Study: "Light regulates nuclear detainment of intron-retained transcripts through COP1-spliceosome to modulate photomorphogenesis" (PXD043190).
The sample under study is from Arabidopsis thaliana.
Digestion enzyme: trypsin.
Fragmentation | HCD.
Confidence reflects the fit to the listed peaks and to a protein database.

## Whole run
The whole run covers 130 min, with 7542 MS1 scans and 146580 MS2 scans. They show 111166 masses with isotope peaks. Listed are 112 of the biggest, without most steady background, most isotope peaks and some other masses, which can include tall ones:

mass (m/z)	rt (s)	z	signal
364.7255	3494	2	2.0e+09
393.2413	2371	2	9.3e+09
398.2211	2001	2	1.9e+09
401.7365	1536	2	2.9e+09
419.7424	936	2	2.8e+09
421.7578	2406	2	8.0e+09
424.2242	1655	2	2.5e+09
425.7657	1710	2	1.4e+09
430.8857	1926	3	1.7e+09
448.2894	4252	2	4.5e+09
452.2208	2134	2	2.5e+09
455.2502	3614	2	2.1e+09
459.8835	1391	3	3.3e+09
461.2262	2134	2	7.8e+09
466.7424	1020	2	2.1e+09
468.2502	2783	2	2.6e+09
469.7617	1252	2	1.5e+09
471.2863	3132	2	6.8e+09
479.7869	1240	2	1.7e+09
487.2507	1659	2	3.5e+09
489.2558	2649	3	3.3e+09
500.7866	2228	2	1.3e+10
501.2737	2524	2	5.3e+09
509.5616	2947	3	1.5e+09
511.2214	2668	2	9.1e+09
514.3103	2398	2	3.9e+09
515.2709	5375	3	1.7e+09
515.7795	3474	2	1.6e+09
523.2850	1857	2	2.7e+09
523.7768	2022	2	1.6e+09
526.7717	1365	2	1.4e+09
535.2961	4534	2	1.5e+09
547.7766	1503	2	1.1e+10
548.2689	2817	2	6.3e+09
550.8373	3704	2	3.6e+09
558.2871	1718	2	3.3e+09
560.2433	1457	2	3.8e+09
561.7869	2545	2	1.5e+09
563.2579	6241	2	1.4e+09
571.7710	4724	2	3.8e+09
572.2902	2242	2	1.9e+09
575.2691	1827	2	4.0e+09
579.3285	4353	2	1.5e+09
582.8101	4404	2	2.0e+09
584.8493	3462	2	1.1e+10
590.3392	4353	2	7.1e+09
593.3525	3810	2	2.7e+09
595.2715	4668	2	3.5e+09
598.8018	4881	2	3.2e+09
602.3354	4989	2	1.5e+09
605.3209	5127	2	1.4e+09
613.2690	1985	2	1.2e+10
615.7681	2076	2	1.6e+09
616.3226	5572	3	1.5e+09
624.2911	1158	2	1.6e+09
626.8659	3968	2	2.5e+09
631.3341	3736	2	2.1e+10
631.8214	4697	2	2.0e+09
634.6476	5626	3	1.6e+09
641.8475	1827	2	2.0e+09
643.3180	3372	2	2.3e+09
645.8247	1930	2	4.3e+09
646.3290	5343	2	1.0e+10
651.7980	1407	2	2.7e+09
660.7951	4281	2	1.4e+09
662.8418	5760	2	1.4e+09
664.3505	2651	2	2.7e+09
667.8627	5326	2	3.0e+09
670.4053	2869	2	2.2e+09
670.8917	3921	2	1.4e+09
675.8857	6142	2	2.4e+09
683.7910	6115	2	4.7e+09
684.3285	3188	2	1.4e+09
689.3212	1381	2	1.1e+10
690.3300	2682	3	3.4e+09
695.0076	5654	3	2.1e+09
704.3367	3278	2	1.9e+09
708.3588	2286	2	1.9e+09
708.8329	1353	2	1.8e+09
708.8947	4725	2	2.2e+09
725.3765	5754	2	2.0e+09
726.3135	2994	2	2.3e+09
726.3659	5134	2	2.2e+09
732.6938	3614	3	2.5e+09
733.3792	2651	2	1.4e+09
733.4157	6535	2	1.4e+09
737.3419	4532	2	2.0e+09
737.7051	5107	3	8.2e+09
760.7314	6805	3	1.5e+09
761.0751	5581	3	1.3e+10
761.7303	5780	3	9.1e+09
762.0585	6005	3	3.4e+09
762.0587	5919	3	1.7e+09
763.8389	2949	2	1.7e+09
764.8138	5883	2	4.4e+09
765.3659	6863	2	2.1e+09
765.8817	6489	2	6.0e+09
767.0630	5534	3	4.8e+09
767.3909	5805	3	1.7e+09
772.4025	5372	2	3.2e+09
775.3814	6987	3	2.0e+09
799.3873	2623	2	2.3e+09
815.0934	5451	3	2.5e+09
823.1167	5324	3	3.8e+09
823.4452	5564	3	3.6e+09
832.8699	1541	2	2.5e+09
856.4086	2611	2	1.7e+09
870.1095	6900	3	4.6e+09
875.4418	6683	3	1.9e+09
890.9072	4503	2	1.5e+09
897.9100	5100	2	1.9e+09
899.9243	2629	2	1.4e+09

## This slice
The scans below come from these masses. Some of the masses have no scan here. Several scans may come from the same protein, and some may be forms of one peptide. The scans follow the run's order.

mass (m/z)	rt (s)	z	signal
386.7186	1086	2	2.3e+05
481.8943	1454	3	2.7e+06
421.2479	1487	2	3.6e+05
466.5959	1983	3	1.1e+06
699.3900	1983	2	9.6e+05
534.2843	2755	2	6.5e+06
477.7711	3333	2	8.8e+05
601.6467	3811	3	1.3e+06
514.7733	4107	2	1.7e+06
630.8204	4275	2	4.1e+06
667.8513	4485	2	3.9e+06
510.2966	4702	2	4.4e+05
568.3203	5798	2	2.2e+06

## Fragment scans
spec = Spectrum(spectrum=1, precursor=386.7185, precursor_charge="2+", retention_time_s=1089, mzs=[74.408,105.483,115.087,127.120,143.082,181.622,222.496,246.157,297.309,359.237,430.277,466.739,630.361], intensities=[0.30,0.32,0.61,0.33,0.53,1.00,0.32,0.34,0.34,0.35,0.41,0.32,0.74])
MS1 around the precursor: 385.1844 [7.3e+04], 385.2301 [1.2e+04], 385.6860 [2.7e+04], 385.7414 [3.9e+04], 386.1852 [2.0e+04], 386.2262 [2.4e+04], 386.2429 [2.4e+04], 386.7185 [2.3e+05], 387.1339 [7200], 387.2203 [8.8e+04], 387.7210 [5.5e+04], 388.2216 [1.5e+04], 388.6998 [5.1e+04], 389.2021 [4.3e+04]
Candidates:
  AAEAALAR	0.98
From: Gamma carbonic anhydrase-like 1, mitochondrial (GAMMACAL1, Q9FMV1)
Annotation: 115.09 [a2] | 143.08 [b2] | 246.16 [y2] | 359.24 [y3] | 430.28 [y4] | 630.36 [y6]

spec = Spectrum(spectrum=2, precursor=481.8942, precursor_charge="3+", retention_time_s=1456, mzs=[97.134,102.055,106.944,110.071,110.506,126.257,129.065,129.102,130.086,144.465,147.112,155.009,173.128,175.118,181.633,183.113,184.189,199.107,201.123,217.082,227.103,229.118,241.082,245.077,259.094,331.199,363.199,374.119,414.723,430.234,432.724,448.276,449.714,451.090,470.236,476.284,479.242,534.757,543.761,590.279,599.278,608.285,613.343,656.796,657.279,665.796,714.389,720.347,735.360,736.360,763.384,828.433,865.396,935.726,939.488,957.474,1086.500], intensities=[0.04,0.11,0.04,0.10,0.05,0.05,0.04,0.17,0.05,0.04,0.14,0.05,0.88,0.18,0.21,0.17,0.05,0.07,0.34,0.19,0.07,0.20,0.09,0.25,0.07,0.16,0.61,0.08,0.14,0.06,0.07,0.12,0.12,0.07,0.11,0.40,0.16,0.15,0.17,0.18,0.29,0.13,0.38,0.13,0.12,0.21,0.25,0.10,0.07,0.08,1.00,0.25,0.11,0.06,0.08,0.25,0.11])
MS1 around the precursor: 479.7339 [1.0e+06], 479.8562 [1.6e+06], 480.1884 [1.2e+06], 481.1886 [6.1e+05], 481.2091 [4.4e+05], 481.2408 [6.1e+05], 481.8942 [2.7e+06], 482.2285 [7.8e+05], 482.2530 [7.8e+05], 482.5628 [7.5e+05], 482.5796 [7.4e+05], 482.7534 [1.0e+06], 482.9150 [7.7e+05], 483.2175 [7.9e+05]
Candidates:
  LDEEENTHISTR	0.99
From: Probable leucine-rich repeat receptor-like serine/threonine-protein kinase At3g14840 (LRR-RLK, C0LGN2) (or a close relative)
Annotation: 102.06 [Imm-E] | 110.07 [Imm-H] | 175.12 [y1] | 201.12 [a2] | 217.08 [int. DE-CO] | 229.12 [b2] | 241.08 [int. EE-H2O] | 245.08 [int. DE] | 259.09 [int. EE] | 363.20 [y3] | 374.12 [int. DEE] | 414.72 [y7++] | 470.24 [y8-H2O++] | 476.28 [y4] | 479.24 [y8++] | 534.76 [y9-H2O++] | 543.76 [y9++] | 599.28 [y10-H2O++] | 608.29 [y10++] | 613.34 [y5] | 656.80 [y11-H2O++] | 657.28 [y11-NH3++] | 665.80 [y11++] | 714.39 [y6] | 828.43 [y7] | 957.47 [y8]

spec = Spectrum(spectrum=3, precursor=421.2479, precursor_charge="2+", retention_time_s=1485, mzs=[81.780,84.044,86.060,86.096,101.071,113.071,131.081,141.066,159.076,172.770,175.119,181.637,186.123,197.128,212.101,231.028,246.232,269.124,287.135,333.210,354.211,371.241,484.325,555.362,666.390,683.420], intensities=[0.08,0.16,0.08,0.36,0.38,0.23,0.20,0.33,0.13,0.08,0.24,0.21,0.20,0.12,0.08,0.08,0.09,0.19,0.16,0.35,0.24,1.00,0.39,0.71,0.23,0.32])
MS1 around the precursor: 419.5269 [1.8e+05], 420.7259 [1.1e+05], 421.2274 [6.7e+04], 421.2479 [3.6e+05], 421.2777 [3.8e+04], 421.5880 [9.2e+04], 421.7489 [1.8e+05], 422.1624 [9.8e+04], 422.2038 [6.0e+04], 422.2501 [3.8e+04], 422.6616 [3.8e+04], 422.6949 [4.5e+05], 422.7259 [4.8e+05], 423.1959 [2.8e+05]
Candidates:
  GTQAIPVR	0.99
From: Probable leucine-rich repeat receptor-like serine/threonine-protein kinase At3g14840 (LRR-RLK, C0LGN2)
Annotation: 84.04 [Imm-Q-NH3] | 86.10 [Imm-L/I] | 101.07 [Imm-Q] | 131.08 [a2] | 141.07 [b2-H2O] | 159.08 [b2] | 175.12 [y1] | 197.13 [int. PV] | 269.12 [b3-H2O] | 287.14 [b3] | 354.21 [y3-NH3] | 371.24 [y3] | 484.33 [y4] | 555.36 [y5] | 666.39 [y6-NH3] | 683.42 [y6]

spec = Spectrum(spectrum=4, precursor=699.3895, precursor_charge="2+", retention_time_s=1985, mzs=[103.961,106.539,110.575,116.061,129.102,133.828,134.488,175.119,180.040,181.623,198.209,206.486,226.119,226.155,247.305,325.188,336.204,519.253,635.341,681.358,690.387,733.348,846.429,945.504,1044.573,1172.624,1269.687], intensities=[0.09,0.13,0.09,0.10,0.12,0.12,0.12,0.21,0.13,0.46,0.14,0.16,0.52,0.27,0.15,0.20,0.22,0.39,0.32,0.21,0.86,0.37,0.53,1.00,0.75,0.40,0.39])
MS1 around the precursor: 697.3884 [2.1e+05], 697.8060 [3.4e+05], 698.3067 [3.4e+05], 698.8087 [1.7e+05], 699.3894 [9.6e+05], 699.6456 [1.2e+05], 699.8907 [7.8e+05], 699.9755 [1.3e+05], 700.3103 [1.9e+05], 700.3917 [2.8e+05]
Candidates:
  KPQVVLVDQSER	0.99
From: Alternative NAD(P)H-ubiquinone oxidoreductase C1, chloroplastic/mitochondrial (NDC1, Q8GXR9)
Annotation: 175.12 [y1] | 226.12 [int. PQ] | 226.16 [b2] | 325.19 [int. PQV] | 336.20 [b3-H2O] | 519.25 [y4] | 635.34 [y11++] | 690.39 [precursor-H2O++] | 733.35 [y6] | 846.43 [y7] | 945.50 [y8] | 1044.57 [y9] | 1172.62 [y10] | 1269.69 [y11]

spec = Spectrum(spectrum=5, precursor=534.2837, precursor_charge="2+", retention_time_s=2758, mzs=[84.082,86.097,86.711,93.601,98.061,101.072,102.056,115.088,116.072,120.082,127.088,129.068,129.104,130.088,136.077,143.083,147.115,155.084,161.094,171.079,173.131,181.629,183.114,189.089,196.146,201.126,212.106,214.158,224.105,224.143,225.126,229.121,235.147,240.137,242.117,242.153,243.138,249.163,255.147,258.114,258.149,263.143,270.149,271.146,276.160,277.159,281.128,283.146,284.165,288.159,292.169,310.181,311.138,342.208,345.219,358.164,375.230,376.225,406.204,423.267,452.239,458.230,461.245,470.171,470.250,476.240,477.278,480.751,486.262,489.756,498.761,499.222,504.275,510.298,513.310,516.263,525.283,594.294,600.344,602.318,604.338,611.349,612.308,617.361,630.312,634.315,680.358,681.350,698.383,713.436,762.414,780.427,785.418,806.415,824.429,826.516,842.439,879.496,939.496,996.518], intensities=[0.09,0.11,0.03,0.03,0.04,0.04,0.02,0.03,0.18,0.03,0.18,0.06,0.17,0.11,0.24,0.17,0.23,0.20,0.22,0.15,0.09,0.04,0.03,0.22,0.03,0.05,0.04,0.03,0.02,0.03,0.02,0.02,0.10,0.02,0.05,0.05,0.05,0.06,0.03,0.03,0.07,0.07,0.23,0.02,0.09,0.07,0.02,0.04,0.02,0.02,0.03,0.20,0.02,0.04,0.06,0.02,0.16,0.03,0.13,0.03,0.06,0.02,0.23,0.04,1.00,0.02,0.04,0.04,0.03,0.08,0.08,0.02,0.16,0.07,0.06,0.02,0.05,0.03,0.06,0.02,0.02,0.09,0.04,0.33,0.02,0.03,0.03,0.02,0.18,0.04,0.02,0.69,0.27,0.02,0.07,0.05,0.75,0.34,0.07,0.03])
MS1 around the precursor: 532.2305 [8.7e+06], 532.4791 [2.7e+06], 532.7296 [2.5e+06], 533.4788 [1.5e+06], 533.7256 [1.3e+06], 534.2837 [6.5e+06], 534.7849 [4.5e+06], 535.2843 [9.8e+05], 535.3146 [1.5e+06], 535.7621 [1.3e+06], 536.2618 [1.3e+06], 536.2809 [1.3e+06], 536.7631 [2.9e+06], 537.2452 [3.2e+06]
Candidates:
  STVYLEVEK	0.99
From: Gamma carbonic anhydrase-like 1, mitochondrial (GAMMACAL1, Q9FMV1)
Annotation: 84.08 [Imm-K-NH3] | 86.10 [Imm-L/I] | 102.06 [Imm-E] | 129.10 [y1-H2O] | 130.09 [y1-NH3] | 136.08 [Imm-Y] | 147.12 [y1] | 161.09 [a2] | 171.08 [b2-H2O] | 189.09 [b2] | 258.15 [y2-H2O] | 270.15 [b3-H2O] | 276.16 [y2] | 288.16 [b3] | 342.21 [int. LEV] | 358.16 [int. EVE] | 375.23 [y3] | 406.20 [int. YLE] | 477.28 [int. TVYL] | 486.26 [y4-H2O] | 504.28 [y4] | 525.28 [precursor-H2O++] | 617.36 [y5] | 762.41 [y6-H2O] | 780.43 [y6] | 879.50 [y7]

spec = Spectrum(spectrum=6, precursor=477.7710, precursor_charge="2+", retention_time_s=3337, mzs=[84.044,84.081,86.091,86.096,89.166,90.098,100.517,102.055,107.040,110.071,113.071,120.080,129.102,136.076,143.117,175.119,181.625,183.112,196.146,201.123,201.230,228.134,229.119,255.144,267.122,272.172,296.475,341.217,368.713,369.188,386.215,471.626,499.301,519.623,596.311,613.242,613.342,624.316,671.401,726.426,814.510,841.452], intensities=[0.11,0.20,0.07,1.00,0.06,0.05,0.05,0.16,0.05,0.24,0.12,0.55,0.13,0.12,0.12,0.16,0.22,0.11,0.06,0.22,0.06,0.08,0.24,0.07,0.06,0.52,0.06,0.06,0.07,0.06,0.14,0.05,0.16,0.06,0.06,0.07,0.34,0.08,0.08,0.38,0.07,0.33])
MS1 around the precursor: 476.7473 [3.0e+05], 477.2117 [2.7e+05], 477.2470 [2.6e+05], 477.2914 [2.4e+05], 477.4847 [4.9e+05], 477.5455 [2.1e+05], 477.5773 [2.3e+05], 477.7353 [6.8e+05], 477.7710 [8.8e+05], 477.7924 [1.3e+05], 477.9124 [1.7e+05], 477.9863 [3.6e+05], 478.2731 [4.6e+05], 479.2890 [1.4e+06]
Candidates:
  IDININPR	0.99
From: ATP-dependent DNA helicase At3g02060, chloroplastic (At3g02060, F4JFJ3)
Annotation: 86.10 [Imm-L/I] | 175.12 [y1] | 201.12 [a2] | 228.13 [int. IN] | 229.12 [b2] | 255.14 [y2-NH3] | 272.17 [y2] | 341.22 [int. INI] | 369.19 [y3-NH3] | 386.22 [y3] | 499.30 [y4] | 596.31 [y5-NH3] | 613.34 [y5] | 726.43 [y6] | 841.45 [y7]

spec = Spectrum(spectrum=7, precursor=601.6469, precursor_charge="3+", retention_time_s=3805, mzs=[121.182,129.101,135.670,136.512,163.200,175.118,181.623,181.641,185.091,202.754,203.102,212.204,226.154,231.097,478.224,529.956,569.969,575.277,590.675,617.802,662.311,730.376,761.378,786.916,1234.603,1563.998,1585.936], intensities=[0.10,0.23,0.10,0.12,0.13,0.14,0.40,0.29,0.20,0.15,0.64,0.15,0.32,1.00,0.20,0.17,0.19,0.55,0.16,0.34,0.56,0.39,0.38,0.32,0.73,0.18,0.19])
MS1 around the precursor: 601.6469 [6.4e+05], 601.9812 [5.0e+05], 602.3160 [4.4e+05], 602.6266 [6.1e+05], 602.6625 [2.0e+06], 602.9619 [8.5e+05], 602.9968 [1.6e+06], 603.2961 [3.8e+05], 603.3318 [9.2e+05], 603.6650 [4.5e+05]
Candidates:
  TELPKPQFTVSPSTDR	0.99
From: Gamma carbonic anhydrase-like 1, mitochondrial (GAMMACAL1, Q9FMV1)
Annotation: 175.12 [y1] | 185.09 [int. SP] | 203.10 [a2] | 226.15 [int. PK] | 231.10 [b2] | 478.22 [y4] | 575.28 [y5] | 617.80 [y11++] | 662.31 [y6] | 730.38 [y13++] | 761.38 [y7] | 786.92 [y14++] | 1234.60 [y11]

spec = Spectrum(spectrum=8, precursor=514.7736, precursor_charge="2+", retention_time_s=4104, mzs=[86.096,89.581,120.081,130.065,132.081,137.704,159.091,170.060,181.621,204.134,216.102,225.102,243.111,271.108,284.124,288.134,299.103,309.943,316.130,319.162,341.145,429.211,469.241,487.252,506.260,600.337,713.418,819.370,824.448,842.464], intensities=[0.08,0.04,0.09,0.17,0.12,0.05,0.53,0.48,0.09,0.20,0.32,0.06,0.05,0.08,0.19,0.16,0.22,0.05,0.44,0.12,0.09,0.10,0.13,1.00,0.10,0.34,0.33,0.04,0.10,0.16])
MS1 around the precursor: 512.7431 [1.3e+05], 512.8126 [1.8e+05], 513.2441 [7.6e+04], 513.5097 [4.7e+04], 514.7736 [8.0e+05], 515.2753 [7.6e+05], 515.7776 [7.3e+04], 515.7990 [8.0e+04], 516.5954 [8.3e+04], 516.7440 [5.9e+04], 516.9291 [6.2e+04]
Candidates:
  WEILPADGK	0.99
From: hypothetical protein (AT9943_LOCUS14073, A0A7G2EYR4)
Annotation: 86.10 [Imm-L/I] | 159.09 [Imm-W] | 204.13 [y2] | 284.12 [int. PAD] | 288.13 [a2] | 316.13 [b2] | 319.16 [y3] | 341.15 [int. PADG] | 429.21 [b3] | 469.24 [y5-H2O] | 487.25 [y5] | 506.26 [precursor-NH3++] | 600.34 [y6] | 713.42 [y7] | 824.45 [y8-H2O] | 842.46 [y8]

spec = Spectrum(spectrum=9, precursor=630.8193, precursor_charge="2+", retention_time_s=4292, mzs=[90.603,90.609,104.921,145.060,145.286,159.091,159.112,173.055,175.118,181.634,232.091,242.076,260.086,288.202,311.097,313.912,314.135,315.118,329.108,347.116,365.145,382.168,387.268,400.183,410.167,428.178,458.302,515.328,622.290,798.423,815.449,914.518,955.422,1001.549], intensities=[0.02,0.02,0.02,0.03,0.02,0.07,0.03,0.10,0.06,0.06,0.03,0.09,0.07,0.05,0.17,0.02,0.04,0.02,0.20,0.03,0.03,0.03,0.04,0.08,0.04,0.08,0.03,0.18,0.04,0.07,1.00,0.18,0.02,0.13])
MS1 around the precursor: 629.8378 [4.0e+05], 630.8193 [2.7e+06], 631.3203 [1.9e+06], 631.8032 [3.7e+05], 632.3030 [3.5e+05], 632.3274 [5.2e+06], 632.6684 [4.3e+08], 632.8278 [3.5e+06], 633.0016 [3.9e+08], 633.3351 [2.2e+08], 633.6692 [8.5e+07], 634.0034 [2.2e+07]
Candidates:
  DGSSVWNGAVLR	0.99
From: Gamma carbonic anhydrase-like 1, mitochondrial (GAMMACAL1, Q9FMV1) (or a close relative)
Annotation: 145.06 [a2] | 159.09 [Imm-W] | 173.06 [b2] | 175.12 [y1] | 232.09 [a3] | 242.08 [b3-H2O] | 260.09 [b3] | 288.20 [y2] | 329.11 [b4-H2O] | 347.12 [b4] | 387.27 [y3] | 428.18 [b5-H2O] | 458.30 [y4] | 515.33 [y5] | 798.42 [y7-NH3] | 815.45 [y7] | 914.52 [y8] | 955.42 [b10-H2O] | 1001.55 [y9]

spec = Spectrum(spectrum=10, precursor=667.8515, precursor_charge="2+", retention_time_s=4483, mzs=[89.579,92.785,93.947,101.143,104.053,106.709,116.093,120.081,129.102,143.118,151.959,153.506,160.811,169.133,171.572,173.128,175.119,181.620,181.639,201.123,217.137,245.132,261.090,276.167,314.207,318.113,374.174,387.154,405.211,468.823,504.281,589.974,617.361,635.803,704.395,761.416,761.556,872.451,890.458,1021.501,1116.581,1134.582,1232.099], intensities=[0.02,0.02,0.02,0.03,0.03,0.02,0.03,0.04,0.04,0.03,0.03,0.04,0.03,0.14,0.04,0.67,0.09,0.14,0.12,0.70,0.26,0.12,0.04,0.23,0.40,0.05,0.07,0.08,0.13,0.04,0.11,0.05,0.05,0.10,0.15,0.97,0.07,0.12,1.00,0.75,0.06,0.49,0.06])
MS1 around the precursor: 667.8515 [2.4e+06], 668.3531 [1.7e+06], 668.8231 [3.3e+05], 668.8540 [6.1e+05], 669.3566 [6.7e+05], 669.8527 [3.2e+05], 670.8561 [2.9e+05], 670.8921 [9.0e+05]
Candidates:
  SILMEGSLVETR	0.99
From: Gamma carbonic anhydrase-like 1, mitochondrial (GAMMACAL1, Q9FMV1) (or a close relative)
Annotation: 104.05 [Imm-M] | 173.13 [a2] | 175.12 [y1] | 201.12 [b2] | 217.14 [int. LM-CO] | 245.13 [int. LM] | 261.09 [int. ME] | 276.17 [y2] | 314.21 [b3] | 318.11 [int. MEG] | 374.17 [int. LME] | 405.21 [y3] | 504.28 [y4] | 617.36 [y5] | 704.40 [y6] | 761.42 [y7] | 872.45 [y8-H2O] | 890.46 [y8] | 1021.50 [y9] | 1116.58 [y10-H2O] | 1134.58 [y10]

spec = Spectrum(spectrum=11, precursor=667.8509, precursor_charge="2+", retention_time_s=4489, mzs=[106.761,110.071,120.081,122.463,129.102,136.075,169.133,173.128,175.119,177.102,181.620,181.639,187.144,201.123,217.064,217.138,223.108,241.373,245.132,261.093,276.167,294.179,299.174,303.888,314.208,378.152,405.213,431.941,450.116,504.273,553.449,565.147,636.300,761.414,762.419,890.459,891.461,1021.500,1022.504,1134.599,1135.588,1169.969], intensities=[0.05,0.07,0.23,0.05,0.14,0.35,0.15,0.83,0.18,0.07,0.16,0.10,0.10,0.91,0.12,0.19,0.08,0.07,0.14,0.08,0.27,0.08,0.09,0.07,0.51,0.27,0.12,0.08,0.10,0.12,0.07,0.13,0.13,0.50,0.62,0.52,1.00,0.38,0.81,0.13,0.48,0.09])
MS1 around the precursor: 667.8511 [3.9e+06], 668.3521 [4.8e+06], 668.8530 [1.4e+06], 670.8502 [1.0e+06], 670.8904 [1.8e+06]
Same precursor as scan 10 and at about the same time. Shared peaks include scan 10's b3, y1, y2, y3, y4, y7, y8 and y9.
Candidates:
  SILMEGSLVETR	0.99
From: Gamma carbonic anhydrase-like 1, mitochondrial (GAMMACAL1, Q9FMV1) (or a close relative)
Annotation: 173.13 [a2] | 175.12 [y1] | 201.12 [b2] | 217.14 [int. LM-CO] | 245.13 [int. LM] | 261.09 [int. ME] | 276.17 [y2] | 314.21 [b3] | 405.21 [y3] | 504.27 [y4] | 761.41 [y7] | 890.46 [y8] | 1021.50 [y9]

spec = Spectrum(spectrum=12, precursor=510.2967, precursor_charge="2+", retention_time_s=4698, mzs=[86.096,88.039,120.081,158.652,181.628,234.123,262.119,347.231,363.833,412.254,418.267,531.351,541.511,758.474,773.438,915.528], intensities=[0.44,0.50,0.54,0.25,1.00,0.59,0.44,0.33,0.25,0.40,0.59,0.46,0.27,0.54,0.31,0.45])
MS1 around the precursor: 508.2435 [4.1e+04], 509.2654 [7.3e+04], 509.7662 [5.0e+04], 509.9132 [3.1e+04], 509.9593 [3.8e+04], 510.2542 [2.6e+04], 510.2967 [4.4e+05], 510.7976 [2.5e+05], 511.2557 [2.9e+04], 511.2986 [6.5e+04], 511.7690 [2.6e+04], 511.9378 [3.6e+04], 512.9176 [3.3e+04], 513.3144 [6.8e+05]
Candidates:
  NFNLIAISK	0.99
From: Ubiquitin carboxyl-terminal hydrolase 3 (UCH3, Q8GWE1)
Annotation: 86.10 [Imm-L/I] | 120.08 [Imm-F] | 234.12 [a2] | 262.12 [b2] | 347.23 [y3] | 412.25 [int. NLIA] | 418.27 [y4] | 531.35 [y5] | 758.47 [y7]

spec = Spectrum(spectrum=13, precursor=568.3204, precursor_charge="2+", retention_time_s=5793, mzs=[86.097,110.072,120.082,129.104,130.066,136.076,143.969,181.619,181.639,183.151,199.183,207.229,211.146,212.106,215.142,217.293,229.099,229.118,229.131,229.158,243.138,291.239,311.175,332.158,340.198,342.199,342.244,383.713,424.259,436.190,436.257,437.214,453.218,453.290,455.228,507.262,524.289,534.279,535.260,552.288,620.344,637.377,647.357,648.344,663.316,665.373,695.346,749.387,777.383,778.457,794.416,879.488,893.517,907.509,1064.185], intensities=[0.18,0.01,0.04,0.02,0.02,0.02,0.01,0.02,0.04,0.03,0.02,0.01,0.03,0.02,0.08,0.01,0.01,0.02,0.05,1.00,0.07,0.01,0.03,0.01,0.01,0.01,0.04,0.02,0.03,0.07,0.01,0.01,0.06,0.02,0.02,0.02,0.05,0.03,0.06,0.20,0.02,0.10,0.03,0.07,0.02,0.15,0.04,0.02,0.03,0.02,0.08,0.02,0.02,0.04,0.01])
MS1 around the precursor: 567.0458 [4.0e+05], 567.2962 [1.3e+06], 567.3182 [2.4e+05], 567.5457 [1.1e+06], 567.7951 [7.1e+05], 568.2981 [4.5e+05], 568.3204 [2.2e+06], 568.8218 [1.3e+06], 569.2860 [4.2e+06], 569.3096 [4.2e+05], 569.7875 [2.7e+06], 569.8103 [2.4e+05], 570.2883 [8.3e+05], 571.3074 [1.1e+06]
Candidates:
  LEPSGPNVLPL	0.70
From: Alternative NAD(P)H-ubiquinone oxidoreductase C1, chloroplastic/mitochondrial (NDC1, Q8GXR9), if the peptide is right
Annotation: 86.10 [Imm-L/I] | 211.15 [y2-H2O] | 212.11 [int. PN] | 215.14 [a2] | 229.16 [y2] | 243.14 [b2] | 311.18 [int. PNV] | 342.24 [y3] | 424.26 [int. PNVL] | 453.22 [int. PSGPN] | 552.29 [int. PSGPNV] | 695.35 [b7] | 777.38 [b8-NH3] | 778.46 [y8-H2O] | 794.42 [b8] | 893.52 [y9] | 907.51 [b9]

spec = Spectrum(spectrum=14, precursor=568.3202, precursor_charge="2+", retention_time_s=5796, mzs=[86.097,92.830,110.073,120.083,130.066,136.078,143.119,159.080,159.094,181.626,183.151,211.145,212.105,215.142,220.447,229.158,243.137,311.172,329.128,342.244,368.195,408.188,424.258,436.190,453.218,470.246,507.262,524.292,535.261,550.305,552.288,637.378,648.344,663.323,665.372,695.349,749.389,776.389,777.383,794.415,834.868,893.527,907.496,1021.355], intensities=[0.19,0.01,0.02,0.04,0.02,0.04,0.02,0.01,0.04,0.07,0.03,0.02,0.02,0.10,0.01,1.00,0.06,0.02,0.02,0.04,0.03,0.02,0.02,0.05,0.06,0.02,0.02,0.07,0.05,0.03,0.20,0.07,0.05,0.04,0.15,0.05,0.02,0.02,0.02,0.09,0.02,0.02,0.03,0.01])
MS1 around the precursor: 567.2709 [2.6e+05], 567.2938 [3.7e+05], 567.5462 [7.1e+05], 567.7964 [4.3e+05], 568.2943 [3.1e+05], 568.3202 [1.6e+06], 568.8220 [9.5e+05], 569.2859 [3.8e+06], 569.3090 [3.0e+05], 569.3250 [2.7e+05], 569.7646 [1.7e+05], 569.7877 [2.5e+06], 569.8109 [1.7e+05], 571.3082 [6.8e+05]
Candidates:
  LEPSGPNVLPL	0.70
From: Alternative NAD(P)H-ubiquinone oxidoreductase C1, chloroplastic/mitochondrial (NDC1, Q8GXR9), if the peptide is right
Annotation: 86.10 [Imm-L/I] | 211.15 [y2-H2O] | 212.11 [int. PN] | 215.14 [a2] | 229.16 [y2] | 243.14 [b2] | 342.24 [y3] | 424.26 [int. PNVL] | 453.22 [int. PSGPN] | 552.29 [int. PSGPNV] | 695.35 [b7] | 777.38 [b8-NH3] | 794.42 [b8] | 893.53 [y9] | 907.50 [b9]

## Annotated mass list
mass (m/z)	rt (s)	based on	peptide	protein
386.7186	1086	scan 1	AAEAALAR	GAMMACAL1
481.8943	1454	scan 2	LDEEENTHISTR	LRR-RLK (or a close relative)
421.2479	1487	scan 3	GTQAIPVR	LRR-RLK
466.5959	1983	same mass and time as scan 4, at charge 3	KPQVVLVDQSER	NDC1
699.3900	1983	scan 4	KPQVVLVDQSER	NDC1
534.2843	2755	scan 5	STVYLEVEK	GAMMACAL1
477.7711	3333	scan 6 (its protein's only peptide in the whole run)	IDININPR	At3g02060 (rests on one peptide)
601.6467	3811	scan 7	TELPKPQFTVSPSTDR	GAMMACAL1
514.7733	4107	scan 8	WEILPADGK	hypothetical protein (A0A7G2EYR4)
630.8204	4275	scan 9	DGSSVWNGAVLR	GAMMACAL1 (or a close relative)
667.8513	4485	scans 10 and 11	SILMEGSLVETR	GAMMACAL1 (or a close relative)
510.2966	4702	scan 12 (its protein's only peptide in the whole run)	NFNLIAISK	UCH3 (rests on one peptide)
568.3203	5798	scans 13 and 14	LEPSGPNVLPL (uncertain)	NDC1, if the peptide is right

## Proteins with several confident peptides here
- Scans 1, 5, 7, 9, 10 and 11: 5 peptides of Gamma carbonic anhydrase-like 1, mitochondrial (GAMMACAL1, Q9FMV1). These scans cover residues 23-30, 32-47, 88-99, 162-173 and 235-243 of its 252 residues. 2 of the peptides could also come from a close relative.
- Scans 2 and 3: 2 peptides of Probable leucine-rich repeat receptor-like serine/threonine-protein kinase At3g14840 (LRR-RLK, C0LGN2). These scans cover residues 573-580 and 822-833 of its 1020 residues. 1 of the peptides could also come from a close relative.